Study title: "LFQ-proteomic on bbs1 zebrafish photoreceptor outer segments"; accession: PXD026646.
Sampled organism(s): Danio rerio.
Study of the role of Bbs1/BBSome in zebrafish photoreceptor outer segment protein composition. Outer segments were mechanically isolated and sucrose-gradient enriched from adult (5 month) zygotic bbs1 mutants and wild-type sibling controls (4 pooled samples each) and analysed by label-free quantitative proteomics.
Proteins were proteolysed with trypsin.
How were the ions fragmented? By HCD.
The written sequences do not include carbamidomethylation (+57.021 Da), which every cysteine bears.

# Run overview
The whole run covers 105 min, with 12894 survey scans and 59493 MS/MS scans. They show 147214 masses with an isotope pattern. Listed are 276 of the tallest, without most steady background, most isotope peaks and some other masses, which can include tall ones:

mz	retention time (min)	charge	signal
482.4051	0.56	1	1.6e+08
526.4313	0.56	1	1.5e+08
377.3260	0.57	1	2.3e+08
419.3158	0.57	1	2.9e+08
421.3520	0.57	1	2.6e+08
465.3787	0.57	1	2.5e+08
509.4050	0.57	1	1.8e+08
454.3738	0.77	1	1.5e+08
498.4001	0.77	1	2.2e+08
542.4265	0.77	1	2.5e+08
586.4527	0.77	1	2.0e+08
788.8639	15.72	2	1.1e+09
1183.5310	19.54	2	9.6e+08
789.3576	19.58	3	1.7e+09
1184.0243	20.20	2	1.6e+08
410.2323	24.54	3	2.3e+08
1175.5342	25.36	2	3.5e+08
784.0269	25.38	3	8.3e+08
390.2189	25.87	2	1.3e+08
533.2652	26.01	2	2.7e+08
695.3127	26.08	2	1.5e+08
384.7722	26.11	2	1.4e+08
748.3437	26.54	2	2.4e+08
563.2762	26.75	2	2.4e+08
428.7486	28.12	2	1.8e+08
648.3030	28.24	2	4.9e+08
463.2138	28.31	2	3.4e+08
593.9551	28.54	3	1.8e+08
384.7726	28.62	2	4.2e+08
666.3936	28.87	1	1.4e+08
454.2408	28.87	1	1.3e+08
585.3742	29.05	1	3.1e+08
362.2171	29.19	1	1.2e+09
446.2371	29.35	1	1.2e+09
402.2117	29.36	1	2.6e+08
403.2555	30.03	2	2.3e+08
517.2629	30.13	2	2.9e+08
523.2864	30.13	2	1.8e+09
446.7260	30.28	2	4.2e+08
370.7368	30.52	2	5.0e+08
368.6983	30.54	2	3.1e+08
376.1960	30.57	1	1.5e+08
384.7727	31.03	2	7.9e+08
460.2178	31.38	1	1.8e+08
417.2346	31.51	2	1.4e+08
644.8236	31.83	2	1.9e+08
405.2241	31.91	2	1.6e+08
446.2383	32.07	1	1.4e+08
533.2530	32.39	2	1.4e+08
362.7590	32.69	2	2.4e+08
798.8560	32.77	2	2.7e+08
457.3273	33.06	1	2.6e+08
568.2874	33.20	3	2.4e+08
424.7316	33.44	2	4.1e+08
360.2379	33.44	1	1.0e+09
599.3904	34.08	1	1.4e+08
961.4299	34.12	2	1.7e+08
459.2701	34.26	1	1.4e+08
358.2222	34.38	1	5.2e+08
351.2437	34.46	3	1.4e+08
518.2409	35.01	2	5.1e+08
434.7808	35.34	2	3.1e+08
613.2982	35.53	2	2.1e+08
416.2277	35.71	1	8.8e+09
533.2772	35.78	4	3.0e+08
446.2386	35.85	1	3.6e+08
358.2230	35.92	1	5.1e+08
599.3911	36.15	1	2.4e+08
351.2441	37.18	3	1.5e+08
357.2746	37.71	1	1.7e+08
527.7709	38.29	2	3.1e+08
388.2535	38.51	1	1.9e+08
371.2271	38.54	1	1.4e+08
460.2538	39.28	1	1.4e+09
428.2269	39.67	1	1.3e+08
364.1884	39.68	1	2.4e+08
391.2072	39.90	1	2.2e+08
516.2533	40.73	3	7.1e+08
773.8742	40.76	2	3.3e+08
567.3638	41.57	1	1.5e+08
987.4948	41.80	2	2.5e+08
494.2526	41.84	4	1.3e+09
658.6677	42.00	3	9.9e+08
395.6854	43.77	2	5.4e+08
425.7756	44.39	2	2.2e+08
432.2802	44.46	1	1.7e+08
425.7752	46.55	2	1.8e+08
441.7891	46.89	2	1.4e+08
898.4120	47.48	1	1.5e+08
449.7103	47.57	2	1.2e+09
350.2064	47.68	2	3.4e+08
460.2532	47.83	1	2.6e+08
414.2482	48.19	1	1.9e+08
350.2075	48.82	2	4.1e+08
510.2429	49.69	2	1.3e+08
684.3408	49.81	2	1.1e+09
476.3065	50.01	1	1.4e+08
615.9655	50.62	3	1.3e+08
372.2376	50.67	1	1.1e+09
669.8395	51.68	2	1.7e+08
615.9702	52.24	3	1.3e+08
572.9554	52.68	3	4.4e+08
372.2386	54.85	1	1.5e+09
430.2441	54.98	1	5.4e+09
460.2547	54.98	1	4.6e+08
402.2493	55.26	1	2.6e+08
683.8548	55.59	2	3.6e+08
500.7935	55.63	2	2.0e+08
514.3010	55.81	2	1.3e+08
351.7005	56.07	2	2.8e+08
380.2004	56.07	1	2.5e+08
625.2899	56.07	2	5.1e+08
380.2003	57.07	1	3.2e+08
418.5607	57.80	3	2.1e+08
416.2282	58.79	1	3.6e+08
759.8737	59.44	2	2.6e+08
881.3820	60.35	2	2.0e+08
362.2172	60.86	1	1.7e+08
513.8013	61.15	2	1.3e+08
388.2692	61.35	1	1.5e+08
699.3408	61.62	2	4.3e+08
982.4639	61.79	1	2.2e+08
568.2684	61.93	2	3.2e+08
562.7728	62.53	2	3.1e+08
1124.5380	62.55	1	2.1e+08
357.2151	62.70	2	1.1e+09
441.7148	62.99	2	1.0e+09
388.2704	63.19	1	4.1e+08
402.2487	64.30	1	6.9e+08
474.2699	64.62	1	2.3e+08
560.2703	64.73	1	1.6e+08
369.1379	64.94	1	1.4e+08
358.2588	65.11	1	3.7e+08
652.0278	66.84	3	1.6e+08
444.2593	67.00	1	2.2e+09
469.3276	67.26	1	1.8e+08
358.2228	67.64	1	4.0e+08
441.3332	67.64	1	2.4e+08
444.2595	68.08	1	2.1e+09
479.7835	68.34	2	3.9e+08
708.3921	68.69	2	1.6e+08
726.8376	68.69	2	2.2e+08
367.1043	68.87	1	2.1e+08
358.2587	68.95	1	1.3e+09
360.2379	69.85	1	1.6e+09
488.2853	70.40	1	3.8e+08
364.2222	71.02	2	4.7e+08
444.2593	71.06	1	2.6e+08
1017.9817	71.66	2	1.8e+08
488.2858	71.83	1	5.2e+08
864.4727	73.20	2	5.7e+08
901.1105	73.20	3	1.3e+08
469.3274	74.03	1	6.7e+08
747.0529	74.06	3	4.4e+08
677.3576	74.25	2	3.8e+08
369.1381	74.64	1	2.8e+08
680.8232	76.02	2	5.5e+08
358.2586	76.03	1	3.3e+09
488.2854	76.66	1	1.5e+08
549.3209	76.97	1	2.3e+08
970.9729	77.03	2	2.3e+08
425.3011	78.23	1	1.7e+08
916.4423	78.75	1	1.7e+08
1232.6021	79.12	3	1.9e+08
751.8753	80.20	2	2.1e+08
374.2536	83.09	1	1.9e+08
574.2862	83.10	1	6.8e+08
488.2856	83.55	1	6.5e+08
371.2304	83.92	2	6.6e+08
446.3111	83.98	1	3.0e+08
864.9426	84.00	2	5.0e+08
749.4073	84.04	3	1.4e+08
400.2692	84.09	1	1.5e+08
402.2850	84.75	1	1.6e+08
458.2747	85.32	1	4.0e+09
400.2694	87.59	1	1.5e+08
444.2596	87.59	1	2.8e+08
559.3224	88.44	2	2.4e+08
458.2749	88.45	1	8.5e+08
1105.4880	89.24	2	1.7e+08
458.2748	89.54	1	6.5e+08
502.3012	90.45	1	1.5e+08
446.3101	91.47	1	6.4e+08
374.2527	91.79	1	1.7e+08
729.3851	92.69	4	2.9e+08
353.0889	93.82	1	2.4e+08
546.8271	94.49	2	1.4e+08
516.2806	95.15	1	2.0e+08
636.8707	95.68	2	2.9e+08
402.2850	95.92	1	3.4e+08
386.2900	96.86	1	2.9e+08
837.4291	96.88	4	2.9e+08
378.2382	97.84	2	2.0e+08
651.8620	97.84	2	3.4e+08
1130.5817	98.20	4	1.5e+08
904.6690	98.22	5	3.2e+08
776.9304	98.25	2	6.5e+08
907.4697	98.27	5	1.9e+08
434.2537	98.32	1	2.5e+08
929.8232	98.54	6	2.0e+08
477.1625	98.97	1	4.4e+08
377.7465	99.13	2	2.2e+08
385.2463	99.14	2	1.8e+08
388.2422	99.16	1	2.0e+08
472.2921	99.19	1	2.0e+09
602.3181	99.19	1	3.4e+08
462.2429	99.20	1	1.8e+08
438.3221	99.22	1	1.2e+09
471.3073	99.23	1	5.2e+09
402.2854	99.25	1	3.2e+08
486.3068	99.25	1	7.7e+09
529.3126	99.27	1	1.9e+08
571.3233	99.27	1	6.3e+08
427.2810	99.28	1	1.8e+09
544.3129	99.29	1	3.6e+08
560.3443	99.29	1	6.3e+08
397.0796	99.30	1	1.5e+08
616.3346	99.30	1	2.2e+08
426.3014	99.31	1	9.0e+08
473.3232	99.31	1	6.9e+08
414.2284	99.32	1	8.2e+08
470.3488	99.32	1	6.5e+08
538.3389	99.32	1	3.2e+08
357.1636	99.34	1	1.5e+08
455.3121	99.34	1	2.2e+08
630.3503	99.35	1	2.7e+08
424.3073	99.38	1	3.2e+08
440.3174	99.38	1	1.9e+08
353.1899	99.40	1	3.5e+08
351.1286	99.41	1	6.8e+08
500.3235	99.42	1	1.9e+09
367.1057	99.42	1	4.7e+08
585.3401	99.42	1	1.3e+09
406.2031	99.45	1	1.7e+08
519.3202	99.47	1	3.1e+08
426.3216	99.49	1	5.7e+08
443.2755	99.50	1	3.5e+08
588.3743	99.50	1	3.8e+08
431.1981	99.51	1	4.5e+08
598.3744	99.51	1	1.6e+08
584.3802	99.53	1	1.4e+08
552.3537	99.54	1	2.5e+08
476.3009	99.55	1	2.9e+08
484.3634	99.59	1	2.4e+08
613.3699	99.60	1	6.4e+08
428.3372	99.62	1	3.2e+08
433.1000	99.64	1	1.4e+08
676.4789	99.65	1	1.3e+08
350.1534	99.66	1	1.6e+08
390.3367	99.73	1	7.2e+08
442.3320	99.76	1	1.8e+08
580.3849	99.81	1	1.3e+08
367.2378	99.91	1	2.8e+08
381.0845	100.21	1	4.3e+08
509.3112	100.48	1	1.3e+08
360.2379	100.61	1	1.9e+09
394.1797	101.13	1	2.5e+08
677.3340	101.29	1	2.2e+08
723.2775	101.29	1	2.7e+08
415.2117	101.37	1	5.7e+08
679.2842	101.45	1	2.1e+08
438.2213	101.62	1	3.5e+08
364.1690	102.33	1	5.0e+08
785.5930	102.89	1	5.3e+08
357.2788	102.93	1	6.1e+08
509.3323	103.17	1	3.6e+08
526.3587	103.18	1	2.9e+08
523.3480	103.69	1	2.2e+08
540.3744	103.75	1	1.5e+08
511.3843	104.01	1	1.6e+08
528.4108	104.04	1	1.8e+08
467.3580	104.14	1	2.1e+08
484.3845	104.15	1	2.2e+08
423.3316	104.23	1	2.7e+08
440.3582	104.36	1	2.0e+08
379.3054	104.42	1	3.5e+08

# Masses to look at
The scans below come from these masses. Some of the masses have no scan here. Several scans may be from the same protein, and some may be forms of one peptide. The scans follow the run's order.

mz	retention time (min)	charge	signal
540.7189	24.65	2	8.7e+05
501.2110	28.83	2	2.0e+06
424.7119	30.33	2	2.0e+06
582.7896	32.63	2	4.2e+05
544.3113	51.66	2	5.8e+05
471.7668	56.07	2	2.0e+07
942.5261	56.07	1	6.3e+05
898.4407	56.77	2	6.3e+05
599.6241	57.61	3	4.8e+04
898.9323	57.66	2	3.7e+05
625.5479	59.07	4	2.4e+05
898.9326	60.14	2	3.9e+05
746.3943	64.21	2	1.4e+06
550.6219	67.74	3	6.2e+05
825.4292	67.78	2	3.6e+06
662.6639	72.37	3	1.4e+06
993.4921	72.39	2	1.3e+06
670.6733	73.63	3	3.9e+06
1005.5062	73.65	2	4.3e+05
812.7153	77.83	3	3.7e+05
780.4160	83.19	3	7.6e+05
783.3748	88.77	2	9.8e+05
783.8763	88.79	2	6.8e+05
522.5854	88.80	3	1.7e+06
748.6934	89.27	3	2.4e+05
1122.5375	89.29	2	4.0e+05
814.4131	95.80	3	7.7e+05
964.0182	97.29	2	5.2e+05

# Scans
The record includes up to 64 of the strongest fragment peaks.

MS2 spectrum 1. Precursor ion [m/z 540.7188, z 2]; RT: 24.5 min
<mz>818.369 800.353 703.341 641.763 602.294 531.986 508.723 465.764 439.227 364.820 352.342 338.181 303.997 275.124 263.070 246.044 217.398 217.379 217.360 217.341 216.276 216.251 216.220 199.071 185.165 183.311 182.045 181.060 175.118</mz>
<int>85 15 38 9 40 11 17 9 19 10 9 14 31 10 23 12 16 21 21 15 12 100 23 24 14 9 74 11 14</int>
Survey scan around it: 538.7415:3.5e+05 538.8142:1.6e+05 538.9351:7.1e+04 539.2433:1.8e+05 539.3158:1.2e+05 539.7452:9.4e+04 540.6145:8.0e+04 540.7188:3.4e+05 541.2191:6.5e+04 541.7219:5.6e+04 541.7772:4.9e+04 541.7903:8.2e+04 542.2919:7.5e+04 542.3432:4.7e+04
Fragment matches: 175.118: y1; 199.071: b2-64; 263.070: b2; 338.181: y2; 439.227: y3; 508.723: precursor-64^2; 602.294: y4; 703.341: y5; 800.353: y6-18; 818.369: y6
Proposed sequence: DM(+15.99)DTYTYR
Confidence in the match: very strong, 99%
From: Methylmalonate-semialdehyde/malonate-semialdehyde dehydrogenase [acylating], mitochondrial (aldh6a1, Q6DHT4)

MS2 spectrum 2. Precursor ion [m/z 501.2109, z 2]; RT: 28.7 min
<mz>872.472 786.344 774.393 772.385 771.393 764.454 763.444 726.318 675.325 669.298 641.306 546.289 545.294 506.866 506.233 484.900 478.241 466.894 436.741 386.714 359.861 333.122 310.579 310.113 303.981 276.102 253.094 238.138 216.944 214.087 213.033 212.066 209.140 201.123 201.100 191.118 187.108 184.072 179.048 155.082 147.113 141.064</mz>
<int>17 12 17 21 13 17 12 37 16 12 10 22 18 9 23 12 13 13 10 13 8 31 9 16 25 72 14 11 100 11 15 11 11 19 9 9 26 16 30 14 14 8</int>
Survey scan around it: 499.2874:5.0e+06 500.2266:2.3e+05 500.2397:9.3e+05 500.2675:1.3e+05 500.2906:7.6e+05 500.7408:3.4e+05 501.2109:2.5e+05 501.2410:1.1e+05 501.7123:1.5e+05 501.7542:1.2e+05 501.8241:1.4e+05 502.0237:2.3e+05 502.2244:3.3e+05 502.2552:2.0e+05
Fragment matches: 179.048: y1; 253.094: b2; 276.102: y2; 310.113: b3; 333.122: y3; 478.241: a5; 506.233: b5; 641.306: a6; 669.298: b6; 726.318: b7
Proposed sequence: DHGPVYGPC
Confidence in the match: very strong, 99%
From: Cellular retinaldehyde-binding protein a (rlbp1a, Q6PC74)

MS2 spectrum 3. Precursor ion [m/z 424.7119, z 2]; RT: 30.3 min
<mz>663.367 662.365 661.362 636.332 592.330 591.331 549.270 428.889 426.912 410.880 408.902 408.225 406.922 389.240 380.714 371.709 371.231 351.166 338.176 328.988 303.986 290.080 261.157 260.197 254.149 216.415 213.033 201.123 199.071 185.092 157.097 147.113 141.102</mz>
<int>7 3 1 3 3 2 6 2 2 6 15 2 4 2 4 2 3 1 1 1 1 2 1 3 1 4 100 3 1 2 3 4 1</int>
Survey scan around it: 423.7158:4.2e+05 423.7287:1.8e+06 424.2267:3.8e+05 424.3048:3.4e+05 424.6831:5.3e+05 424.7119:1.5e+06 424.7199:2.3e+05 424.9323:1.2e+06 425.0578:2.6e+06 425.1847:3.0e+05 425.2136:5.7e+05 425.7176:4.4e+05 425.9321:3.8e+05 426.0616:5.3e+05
Fragment matches: 147.113: y1; 260.197: y2; 371.231: y3-18; 389.240: y3; 549.270: y4
Proposed sequence: EGLCEIK
Confidence in the match: strong, 90%
From: Heterogeneous nuclear ribonucleoprotein A/B (hnrnpaba, Q6NYU8)

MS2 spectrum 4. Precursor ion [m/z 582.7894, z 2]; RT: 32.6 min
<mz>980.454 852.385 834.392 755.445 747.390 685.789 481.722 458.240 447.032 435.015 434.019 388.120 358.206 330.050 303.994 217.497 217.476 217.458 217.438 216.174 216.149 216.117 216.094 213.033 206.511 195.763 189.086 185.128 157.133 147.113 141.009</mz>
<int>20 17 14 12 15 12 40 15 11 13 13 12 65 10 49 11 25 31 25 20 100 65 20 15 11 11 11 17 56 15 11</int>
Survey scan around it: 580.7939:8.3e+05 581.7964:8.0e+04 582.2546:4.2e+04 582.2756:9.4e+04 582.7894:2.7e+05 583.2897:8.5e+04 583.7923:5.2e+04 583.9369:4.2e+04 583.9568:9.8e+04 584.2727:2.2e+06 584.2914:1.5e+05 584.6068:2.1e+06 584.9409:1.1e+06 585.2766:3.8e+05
Fragment matches: 147.113: y1; 157.133: a2; 185.128: b2; 358.206: y3; 481.722: y8-18^2; 834.392: y7-18; 852.385: y7; 980.454: y8
Proposed sequence: AIQEM(+15.99)AFPNK
Confidence in the match: strong, 90%
From: Sodium-coupled neutral amino acid transporter 3 isoform X1 (slc38a3b, A0A0R4IAD9)

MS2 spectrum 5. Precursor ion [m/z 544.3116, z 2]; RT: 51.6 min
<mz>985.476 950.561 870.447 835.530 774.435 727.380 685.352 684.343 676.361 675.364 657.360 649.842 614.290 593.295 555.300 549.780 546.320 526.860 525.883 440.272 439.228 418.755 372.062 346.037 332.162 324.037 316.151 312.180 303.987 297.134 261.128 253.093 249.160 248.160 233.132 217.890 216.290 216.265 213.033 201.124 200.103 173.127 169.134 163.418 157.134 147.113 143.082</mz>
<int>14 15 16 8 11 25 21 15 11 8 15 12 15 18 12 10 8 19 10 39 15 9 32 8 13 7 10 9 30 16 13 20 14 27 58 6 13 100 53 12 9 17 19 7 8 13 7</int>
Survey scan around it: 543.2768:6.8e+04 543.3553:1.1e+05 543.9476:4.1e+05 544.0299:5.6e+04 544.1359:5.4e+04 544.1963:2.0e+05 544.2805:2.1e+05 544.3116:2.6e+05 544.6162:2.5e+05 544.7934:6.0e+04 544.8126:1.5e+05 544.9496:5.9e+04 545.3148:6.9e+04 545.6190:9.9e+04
Fragment matches: 147.113: y1; 248.160: y2; 253.093: b2; 614.290: b5; 727.380: b6; 835.530: y7; 950.561: y8
Proposed sequence: HDVVYLITK
Confidence in the match: strong, 90%
From: Clathrin heavy chain (cltca, A0A286YAZ4)
Apparently also in the isolation window: M(+15.99)IALSIDSVEDHRK, charge 3, m/z 543.95; its peaks: 261.128: b2; 332.162: b3; 440.272: y3; 555.300: y4; 684.343: y5; 870.447: y7; 985.476: y8

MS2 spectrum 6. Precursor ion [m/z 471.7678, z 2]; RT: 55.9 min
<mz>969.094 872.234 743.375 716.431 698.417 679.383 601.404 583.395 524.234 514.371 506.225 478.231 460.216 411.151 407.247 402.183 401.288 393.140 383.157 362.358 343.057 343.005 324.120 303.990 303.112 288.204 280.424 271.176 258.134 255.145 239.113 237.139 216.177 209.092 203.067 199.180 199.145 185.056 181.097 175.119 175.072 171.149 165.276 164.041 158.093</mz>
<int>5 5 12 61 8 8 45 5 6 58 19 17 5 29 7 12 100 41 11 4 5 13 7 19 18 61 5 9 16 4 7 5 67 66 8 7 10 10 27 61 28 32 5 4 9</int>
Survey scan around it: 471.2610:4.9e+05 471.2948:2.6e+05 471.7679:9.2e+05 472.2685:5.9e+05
Fragment matches: 158.093: y1-17; 175.072: DS-28 internal; 175.119: y1; 185.056: DS-18 internal; 203.067: DS internal; 209.092: b2-18; 271.176: y2-17; 288.204: y2; 324.120: b3-18; 401.288: y3; 407.247: y7^2; 411.151: b4-18; 514.371: y4; 524.234: b5-18; 583.395: y5-18; 601.404: y5; 698.417: y6-18; 716.431: y6
Proposed sequence: EPDSLLLR
Confidence in the match: very strong, 99%
From: Cellular retinaldehyde-binding protein a (rlbp1a, Q6PC74)

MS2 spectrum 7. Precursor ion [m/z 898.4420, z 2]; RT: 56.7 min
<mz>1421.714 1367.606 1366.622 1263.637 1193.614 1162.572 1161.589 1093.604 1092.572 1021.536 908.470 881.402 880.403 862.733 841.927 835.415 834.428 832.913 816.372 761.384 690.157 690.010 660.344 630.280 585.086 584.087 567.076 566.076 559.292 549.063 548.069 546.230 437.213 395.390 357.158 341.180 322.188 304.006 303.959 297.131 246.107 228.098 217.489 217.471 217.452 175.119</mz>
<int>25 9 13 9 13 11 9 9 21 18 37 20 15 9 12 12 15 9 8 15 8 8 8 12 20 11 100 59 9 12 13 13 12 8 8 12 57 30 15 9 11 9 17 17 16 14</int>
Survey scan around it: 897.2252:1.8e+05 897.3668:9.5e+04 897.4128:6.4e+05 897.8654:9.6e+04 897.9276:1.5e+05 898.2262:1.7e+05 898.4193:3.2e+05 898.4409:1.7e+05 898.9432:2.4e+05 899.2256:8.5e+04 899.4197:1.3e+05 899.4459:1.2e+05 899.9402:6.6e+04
Fragment matches: 175.119: y1; 357.158: b3-18; 546.230: b5; 559.292: y6; 660.344: y7; 761.384: y8; 832.913: y17-17^2; 908.470: y9; 1021.536: y10; 1092.572: y11; 1193.614: y12; 1421.714: y15
Proposed sequence: NPYGNGTAIFTTNGAAAR
Confidence in the match: very strong, 99%
From: Methylmalonate-semialdehyde/malonate-semialdehyde dehydrogenase [acylating], mitochondrial (aldh6a1, Q6DHT4)

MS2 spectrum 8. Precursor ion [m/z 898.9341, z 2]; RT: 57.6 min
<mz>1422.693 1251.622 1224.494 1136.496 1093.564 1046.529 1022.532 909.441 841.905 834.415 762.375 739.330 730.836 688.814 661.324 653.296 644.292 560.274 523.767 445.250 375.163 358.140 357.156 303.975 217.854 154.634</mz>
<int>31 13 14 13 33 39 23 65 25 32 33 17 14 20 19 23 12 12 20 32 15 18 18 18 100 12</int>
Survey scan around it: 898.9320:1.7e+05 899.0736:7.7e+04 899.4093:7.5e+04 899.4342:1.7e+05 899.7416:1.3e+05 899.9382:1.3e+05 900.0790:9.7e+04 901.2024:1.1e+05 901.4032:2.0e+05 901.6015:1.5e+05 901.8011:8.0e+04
Against scan 7, this peptide measures about 0.98 Da heavier. Shifted by that mass: scan 7's y6 to 560.274, y7 to 661.324, y8 to 762.375, y9 to 909.441, y10 to 1022.532.
Fragment matches: 357.156: b3-18; 358.140: b3-17; 375.163: b3; 445.250: y5; 560.274: y6; 644.292: y7-17; 661.324: y7; 762.375: y8; 841.905: y17^2; 909.441: y9; 1022.532: y10; 1093.564: y11; 1251.622: y13; 1422.693: y15
Proposed sequence: NPYGNGTAIFTTN(+0.98)GAAAR
Confidence in the match: very strong, 98%
From: Methylmalonate-semialdehyde/malonate-semialdehyde dehydrogenase [acylating], mitochondrial (aldh6a1, Q6DHT4)

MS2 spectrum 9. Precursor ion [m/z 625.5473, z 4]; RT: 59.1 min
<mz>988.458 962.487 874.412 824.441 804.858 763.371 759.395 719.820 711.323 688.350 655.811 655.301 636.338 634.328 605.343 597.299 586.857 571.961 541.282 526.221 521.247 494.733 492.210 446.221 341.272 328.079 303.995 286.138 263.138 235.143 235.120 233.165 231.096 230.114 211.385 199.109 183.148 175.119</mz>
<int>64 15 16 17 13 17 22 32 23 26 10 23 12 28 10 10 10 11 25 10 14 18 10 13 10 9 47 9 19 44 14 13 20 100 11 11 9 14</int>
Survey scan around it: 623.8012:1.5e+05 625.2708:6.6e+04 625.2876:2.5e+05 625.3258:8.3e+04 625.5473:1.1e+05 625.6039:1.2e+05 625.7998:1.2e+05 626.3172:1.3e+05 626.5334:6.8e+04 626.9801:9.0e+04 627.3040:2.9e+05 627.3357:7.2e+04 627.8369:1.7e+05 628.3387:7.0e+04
Fragment matches: 175.119: y1; 235.120: b2; 446.221: b8^2; 521.247: b5; 597.299: y5; 634.328: b6; 655.301: y12^2; 711.323: y13-17^2; 719.820: y13^2; 763.371: b7; 824.441: y7; 874.412: b8-17; 962.487: b9
Proposed sequence: HPQSALEQAVESM(+15.99)GGHLNAYTSR
Confidence in the match: very strong, 99%
From: Mitochondrial-processing peptidase subunit beta (uqcrc1, Q6PBH6)

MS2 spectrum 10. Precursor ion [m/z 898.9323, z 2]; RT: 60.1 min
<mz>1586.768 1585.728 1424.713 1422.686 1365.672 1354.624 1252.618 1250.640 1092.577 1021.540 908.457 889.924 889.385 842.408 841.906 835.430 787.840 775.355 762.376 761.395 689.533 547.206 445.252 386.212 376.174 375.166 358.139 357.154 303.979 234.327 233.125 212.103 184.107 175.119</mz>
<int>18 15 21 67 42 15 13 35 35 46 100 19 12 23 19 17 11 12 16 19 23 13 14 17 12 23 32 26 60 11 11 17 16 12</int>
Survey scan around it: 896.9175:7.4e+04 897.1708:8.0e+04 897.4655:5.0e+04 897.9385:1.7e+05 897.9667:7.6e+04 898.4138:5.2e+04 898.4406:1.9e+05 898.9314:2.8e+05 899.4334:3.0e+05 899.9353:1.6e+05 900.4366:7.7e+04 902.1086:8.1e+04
The same precursor as scan 8, but 3 min later. A modification may sit on another residue here, which would move the fragments between the two sites. The peaks in common include that scan's b3, y5, y15 and y17^2.
Fragment matches: 175.119: y1; 184.107: a2; 212.103: b2; 357.154: b3-18; 358.139: b3-17; 375.166: b3; 445.252: y5; 547.206: b5; 761.395: y8; 841.906: y17^2; 842.408: y17^2 iso1; 889.924: precursor-18^2; 908.457: y9; 1021.540: y10; 1092.577: y11; 1250.640: y13; 1365.672: y14; 1422.686: y15
Proposed sequence: NPYGN(+0.98)GTAIFTTNGAAAR
Confidence in the match: very strong, 99%
From: Methylmalonate-semialdehyde/malonate-semialdehyde dehydrogenase [acylating], mitochondrial (aldh6a1, Q6DHT4)

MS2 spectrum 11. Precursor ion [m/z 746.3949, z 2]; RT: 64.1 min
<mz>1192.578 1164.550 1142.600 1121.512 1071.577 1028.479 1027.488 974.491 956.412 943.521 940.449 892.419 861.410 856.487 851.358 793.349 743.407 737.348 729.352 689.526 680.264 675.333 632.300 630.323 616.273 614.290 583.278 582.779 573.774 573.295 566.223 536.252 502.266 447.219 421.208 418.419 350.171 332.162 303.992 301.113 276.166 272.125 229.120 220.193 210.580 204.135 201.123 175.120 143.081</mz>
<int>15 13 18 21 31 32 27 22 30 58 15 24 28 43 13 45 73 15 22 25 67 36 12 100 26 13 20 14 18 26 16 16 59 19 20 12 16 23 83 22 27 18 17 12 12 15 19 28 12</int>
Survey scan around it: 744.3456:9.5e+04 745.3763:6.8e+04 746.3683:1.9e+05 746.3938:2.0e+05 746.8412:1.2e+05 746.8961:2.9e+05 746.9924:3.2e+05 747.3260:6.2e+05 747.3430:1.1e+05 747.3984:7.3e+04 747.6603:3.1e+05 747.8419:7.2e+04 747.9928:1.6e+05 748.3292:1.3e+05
Fragment matches: 175.120: y1; 276.166: y2; 332.162: b3-18; 350.171: b3; 421.208: b4; 502.266: y4; 573.295: y5; 630.323: y6; 743.407: y7; 856.487: y8; 943.521: y9; 1071.577: y10; 1142.600: y11
Proposed sequence: VSYAQSLLGAPETR
Confidence in the match: very strong, 99%
From: Mitochondrial-processing peptidase subunit beta (uqcrc1, Q6PBH6)

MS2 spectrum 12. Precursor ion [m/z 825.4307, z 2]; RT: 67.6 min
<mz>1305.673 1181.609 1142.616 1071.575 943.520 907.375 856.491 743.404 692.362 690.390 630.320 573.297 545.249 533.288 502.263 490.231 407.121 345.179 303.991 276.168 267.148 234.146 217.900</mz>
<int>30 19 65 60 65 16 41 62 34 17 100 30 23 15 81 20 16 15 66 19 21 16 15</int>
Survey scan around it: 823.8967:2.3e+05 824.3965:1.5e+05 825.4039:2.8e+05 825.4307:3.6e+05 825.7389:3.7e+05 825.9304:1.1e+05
Compared with scan 11, the neutral mass is about 158.07 Da heavier. The peaks in common include scan 11's y4, y5, y6, y7, y8, y9, y10 and y11.
Fragment matches: 276.168: y2; 345.179: b4; 490.231: b5-18; 502.263: y4; 573.297: y5; 630.320: y6; 743.404: y7; 856.491: y8; 943.520: y9; 1071.575: y10; 1142.616: y11; 1305.673: y12
Proposed sequence: ASVSYAQSLLGAPETR
Confidence in the match: very strong, 99%
From: Mitochondrial-processing peptidase subunit beta (uqcrc1, Q6PBH6)

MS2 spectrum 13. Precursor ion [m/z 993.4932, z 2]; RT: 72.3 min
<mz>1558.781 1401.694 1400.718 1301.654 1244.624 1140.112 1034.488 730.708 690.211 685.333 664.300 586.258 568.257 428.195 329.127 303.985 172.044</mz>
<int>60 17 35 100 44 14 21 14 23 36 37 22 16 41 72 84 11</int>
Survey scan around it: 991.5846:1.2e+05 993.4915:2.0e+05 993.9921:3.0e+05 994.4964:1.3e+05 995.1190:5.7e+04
Fragment matches: 329.127: b3; 428.195: b4; 568.257: b6-18; 586.258: b6; 664.300: y5; 685.333: b7; 1034.488: y8; 1244.624: y10; 1301.654: y11; 1400.718: y12; 1558.781: y14
Proposed sequence: CPAVSAVGPIEQLPDYNR
Confidence in the match: strong, 90%
From: Mitochondrial-processing peptidase subunit beta (uqcrc1, Q6PBH6)

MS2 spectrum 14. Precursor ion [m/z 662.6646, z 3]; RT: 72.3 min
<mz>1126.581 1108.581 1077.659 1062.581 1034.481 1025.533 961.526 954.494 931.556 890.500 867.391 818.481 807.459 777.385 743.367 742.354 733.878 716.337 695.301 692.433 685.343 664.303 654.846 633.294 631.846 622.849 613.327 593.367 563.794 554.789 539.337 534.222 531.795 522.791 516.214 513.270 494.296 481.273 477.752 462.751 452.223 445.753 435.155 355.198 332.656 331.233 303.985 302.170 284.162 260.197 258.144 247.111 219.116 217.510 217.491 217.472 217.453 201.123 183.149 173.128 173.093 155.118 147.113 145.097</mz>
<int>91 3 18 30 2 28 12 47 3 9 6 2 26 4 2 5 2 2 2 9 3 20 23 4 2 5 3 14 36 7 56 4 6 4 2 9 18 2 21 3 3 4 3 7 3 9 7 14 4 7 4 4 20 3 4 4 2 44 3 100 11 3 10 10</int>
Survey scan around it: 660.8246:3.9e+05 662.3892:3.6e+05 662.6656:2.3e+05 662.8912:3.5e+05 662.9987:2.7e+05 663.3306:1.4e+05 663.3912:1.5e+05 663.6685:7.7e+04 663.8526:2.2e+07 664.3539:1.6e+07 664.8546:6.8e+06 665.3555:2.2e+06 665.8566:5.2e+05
The same neutral mass as scan 13, at another charge and at about the same time. Shared peaks include that scan's b7, y5 and y8.
Fragment matches: 332.656: y5^2; 452.223: y3; 664.303: y5; 685.343: b7; 742.354: b8; 777.385: y6; 1034.481: y8
Proposed sequence: CPAVSAVGPIEQLPDYNR
Confidence in the match: strong, 90%
From: Mitochondrial-processing peptidase subunit beta (uqcrc1, Q6PBH6)

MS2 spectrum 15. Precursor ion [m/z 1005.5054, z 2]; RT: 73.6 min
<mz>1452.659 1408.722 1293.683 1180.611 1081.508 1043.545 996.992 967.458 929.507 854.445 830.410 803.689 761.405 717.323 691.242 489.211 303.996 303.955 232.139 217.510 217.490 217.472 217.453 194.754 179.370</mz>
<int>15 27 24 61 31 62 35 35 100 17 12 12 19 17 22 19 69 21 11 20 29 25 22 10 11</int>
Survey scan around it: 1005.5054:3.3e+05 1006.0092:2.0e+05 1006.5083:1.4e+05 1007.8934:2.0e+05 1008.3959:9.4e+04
Fragment matches: 232.139: y2; 489.211: b4; 717.323: b6; 761.405: y7; 830.410: b7; 854.445: y15^2; 929.507: y9; 967.458: b8; 996.992: precursor-17^2; 1043.545: y10; 1081.508: b9; 1180.611: y11; 1293.683: y12; 1408.722: y13
Proposed sequence: SSQWLDIHNPATSEVIGR
Confidence in the match: very strong, 99%
From: Methylmalonate-semialdehyde/malonate-semialdehyde dehydrogenase [acylating], mitochondrial (aldh6a1, Q6DHT4)

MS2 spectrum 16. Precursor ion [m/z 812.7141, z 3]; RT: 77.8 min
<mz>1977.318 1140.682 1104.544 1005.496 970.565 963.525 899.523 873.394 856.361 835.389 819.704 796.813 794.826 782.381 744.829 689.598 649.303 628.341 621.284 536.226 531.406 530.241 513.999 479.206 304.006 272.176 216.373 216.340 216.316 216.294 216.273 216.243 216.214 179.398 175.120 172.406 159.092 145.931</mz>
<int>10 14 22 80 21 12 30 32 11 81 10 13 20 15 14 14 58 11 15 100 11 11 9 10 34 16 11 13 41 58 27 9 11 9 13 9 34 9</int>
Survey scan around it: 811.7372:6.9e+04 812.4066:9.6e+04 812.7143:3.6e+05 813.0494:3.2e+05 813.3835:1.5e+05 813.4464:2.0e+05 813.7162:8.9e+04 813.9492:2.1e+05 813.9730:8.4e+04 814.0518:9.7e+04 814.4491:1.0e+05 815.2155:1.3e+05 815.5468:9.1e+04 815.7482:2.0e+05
Fragment matches: 159.092: W immonium; 175.120: y1; 479.206: y4; 530.241: b5; 536.226: y5; 649.303: y6; 782.381: y14^2; 835.389: y7; 856.361: b8-17; 873.394: b8; 1005.496: y9; 1104.544: y10
Proposed sequence: IASEETNQPTCTVGLWIGCGSR
Confidence in the match: strong, 90%
From: Mitochondrial-processing peptidase subunit beta (uqcrc1, Q6PBH6)

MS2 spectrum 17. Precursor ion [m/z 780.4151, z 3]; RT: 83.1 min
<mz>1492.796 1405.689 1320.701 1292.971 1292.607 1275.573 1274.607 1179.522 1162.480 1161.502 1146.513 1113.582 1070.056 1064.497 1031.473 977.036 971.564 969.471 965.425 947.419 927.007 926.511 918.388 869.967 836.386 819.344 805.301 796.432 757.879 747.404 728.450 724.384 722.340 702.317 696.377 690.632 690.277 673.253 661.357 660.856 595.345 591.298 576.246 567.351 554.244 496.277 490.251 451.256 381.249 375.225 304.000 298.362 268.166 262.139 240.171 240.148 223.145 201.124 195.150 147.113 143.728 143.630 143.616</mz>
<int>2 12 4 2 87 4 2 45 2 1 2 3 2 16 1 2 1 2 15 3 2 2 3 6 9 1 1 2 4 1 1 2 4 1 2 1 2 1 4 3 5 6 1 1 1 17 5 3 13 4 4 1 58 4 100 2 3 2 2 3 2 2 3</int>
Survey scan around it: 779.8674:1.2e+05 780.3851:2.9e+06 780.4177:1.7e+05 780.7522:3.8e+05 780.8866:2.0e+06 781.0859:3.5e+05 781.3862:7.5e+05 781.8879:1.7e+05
Fragment matches: 201.124: b2; 660.856: y13^2; 661.357: y13^2 iso1; 696.377: y14^2; 728.450: y7; 796.432: y16^2; 869.967: y17^2; 926.511: y18^2; 927.007: y18^2 iso1; 971.564: y10; 977.036: y19^2; 1070.056: y21^2; 1113.582: y22^2; 1320.701: y13; 1492.796: y15
Proposed sequence: ISGETIFVTAPHDATAGIIGVNR
Confidence in the match: strong, 90%
From: Clathrin heavy chain (cltca, A0A286YAZ4)

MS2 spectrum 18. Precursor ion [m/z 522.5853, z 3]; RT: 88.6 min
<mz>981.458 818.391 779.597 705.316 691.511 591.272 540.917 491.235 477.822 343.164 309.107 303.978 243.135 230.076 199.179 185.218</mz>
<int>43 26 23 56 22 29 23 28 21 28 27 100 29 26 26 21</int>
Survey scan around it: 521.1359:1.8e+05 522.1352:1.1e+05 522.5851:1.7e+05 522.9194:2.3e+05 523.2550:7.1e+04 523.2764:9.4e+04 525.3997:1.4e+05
Fragment matches: 230.076: b2; 243.135: LE internal; 343.164: b3; 491.235: y7^2; 591.272: y4; 705.316: y5; 818.391: y6; 981.458: y7
Proposed sequence: NDLLEYINCHFK
Confidence in the match: very strong, 99%
From: Mitochondrial-processing peptidase subunit beta (uqcrc1, Q6PBH6)

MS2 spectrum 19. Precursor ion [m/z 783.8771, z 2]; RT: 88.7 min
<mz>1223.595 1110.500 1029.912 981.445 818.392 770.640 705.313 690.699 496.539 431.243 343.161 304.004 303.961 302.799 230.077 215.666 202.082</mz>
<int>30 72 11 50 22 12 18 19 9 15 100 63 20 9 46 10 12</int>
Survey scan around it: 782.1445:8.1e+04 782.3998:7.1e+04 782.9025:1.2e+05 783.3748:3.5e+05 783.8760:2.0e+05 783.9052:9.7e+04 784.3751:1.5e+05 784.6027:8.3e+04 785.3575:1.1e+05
Fragment matches: 202.082: a2; 230.077: b2; 343.161: b3; 431.243: y3; 705.313: y5; 818.392: y6; 981.445: y7; 1110.500: y8; 1223.595: y9
Proposed sequence: NDLLEYINCHFK as its M+1 isotope
Confidence in the match: very strong, 99%
From: Mitochondrial-processing peptidase subunit beta (uqcrc1, Q6PBH6)

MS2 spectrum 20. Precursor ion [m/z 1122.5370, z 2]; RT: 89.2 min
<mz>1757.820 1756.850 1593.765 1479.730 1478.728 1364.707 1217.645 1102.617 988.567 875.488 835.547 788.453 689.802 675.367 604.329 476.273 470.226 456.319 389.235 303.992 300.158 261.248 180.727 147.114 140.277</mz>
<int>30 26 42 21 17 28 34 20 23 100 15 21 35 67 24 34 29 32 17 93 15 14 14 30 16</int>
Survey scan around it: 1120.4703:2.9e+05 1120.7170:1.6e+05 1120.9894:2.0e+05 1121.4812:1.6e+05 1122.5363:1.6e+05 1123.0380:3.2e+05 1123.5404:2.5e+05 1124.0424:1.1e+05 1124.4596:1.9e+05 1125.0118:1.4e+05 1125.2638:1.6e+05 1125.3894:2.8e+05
Fragment matches: 147.114: y1; 300.158: IDA internal; 389.235: y3; 470.226: b5-18; 476.273: y4; 604.329: y5; 675.367: y6; 788.453: y7; 875.488: y8; 988.567: y9; 1102.617: y10; 1217.645: y11; 1364.707: y12; 1478.728: y13; 1479.730: y13 iso1; 1593.765: y14; 1756.850: y15
Proposed sequence: TSIDAYDNFDNISLAQSLEK
Confidence in the match: very strong, 99%
From: a variant or close relative of Clathrin heavy chain (cltca, A0A286YAZ4)

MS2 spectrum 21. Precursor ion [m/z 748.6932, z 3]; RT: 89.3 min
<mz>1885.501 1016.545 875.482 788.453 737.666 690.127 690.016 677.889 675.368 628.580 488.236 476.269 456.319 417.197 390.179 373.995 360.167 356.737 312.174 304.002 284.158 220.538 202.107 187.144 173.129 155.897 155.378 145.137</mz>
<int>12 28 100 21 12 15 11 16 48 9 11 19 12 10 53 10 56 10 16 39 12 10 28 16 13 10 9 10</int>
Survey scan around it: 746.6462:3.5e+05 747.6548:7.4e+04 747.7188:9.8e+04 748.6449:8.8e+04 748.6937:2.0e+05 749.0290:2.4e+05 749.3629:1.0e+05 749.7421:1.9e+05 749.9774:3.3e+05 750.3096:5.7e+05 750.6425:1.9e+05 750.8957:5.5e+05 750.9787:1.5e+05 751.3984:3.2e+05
The same neutral mass as scan 20, at another charge and at about the same time. Shared peaks include scan 20's y4, y6, y7 and y8.
Fragment matches: 284.158: b3-18; 417.197: b4; 476.269: y4; 488.236: b5; 675.368: y6; 788.453: y7; 875.482: y8
Proposed sequence: TSIDAYDNFDNISLAQSLEK
Confidence in the match: strong, 90%
From: a variant or close relative of Clathrin heavy chain (cltca, A0A286YAZ4)

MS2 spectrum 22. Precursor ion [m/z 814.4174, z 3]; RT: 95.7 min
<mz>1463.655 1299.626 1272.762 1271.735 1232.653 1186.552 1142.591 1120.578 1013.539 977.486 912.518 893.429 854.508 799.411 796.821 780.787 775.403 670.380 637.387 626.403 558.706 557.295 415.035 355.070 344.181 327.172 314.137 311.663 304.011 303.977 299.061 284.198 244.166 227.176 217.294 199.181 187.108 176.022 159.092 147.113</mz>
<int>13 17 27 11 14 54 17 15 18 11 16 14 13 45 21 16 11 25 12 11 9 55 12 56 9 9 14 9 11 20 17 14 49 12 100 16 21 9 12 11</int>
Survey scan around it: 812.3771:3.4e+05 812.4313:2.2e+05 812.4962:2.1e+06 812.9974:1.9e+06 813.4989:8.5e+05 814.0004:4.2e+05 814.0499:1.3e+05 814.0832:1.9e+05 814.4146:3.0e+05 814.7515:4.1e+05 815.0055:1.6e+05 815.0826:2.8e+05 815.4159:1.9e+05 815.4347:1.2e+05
Fragment matches: 147.113: y1; 244.166: y2; 314.137: PTD internal; 327.172: y6-17^2; 344.181: IET internal; 557.295: y5; 670.380: y6; 799.411: y7; 912.518: y8; 1013.539: y9; 1142.591: y10; 1186.552: b10; 1299.626: b11
Proposed sequence: IREYFGSFGEIETIELPTDPK
Confidence in the match: strong, 90%
From: a variant or close relative of Heterogeneous nuclear ribonucleoprotein A/B (hnrnpaba, Q6NYU8)

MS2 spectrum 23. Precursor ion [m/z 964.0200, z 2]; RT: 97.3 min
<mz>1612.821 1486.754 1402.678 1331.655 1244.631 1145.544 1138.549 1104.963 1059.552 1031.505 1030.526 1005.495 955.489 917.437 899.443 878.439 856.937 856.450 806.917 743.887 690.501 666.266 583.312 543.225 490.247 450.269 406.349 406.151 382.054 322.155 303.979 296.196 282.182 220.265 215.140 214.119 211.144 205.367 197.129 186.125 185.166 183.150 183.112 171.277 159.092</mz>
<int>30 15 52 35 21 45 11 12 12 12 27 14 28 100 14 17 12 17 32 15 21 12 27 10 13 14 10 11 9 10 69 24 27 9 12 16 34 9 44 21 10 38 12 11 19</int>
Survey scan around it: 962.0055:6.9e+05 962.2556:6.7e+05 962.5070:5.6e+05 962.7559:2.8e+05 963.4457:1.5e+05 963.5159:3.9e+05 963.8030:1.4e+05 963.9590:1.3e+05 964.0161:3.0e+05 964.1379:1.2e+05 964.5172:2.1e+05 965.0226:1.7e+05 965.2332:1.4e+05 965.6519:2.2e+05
Fragment matches: 159.092: W immonium; 183.150: PI-28 internal; 197.129: b2-18; 211.144: PI internal; 215.140: b2; 282.182: PIA internal; 296.196: b3-18; 490.247: y4; 583.312: PIASVD internal; 806.917: y15^2; 856.450: y16^2; 899.443: y8-18; 917.437: y8; 1030.526: y9; 1145.544: y10; 1244.631: y11; 1331.655: y12; 1402.678: y13; 1612.821: y15
Proposed sequence: ITVPIASVDIPSGWDVEK as its M+1 isotope
Confidence in the match: very strong, 99%
From: NAD(P)H-hydrate epimerase (naxe, Q6DHK1)

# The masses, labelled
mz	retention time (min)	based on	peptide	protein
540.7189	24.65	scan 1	DM(+15.99)DTYTYR	aldh6a1
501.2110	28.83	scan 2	DHGPVYGPC	rlbp1a
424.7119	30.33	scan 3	EGLCEIK	hnrnpaba
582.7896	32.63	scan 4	AIQEM(+15.99)AFPNK	slc38a3b
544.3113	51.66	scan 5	HDVVYLITK	cltca
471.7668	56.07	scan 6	EPDSLLLR	rlbp1a
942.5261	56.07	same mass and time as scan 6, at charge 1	EPDSLLLR	rlbp1a
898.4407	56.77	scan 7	NPYGNGTAIFTTNGAAAR	aldh6a1
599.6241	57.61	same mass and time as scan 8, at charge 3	NPYGNGTAIFTTN(+0.98)GAAAR	aldh6a1
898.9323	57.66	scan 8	NPYGNGTAIFTTN(+0.98)GAAAR	aldh6a1
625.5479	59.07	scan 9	HPQSALEQAVESM(+15.99)GGHLNAYTSR	uqcrc1
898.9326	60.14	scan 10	NPYGN(+0.98)GTAIFTTNGAAAR	aldh6a1
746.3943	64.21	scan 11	VSYAQSLLGAPETR	uqcrc1
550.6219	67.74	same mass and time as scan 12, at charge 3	ASVSYAQSLLGAPETR	uqcrc1
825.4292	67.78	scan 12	ASVSYAQSLLGAPETR	uqcrc1
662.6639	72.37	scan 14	CPAVSAVGPIEQLPDYNR	uqcrc1
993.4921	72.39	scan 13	CPAVSAVGPIEQLPDYNR	uqcrc1
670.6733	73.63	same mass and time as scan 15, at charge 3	SSQWLDIHNPATSEVIGR	aldh6a1
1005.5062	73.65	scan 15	SSQWLDIHNPATSEVIGR	aldh6a1
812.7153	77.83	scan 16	IASEETNQPTCTVGLWIGCGSR	uqcrc1
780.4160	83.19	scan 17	ISGETIFVTAPHDATAGIIGVNR	cltca
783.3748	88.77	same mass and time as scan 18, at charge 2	NDLLEYINCHFK	uqcrc1
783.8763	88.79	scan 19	NDLLEYINCHFK as its M+1 isotope	uqcrc1
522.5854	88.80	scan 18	NDLLEYINCHFK	uqcrc1
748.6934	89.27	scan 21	TSIDAYDNFDNISLAQSLEK	a variant or close relative of cltca
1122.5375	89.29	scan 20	TSIDAYDNFDNISLAQSLEK	a variant or close relative of cltca
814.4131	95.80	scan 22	IREYFGSFGEIETIELPTDPK	a variant or close relative of hnrnpaba
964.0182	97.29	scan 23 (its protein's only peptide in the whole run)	ITVPIASVDIPSGWDVEK as its M+1 isotope	naxe (rests on one peptide)

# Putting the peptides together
- Scans 1, 7, 8, 10 and 15: 3 peptides of Methylmalonate-semialdehyde/malonate-semialdehyde dehydrogenase [acylating], mitochondrial (aldh6a1, Q6DHT4). These scans cover residues 43-60, 156-163 and 431-448 of its 525 residues.
- Scans 2 and 6: 2 peptides of Cellular retinaldehyde-binding protein a (rlbp1a, Q6PC74). These scans cover residues 28-36 and 90-97 of its 312 residues.
- Scans 3 and 22: 2 peptides of Heterogeneous nuclear ribonucleoprotein A/B (hnrnpaba, Q6NYU8) or of its close relatives.
- Scans 5, 17, 20 and 21: 3 peptides of Clathrin heavy chain (cltca, A0A286YAZ4) or of its close relatives.
- Scans 9, 11, 12, 13, 14, 16, 18 and 19: 6 peptides of Mitochondrial-processing peptidase subunit beta (uqcrc1, Q6PBH6). These scans cover residues 28-43, 53-74, 98-120, 208-219 and 447-464 of its 474 residues.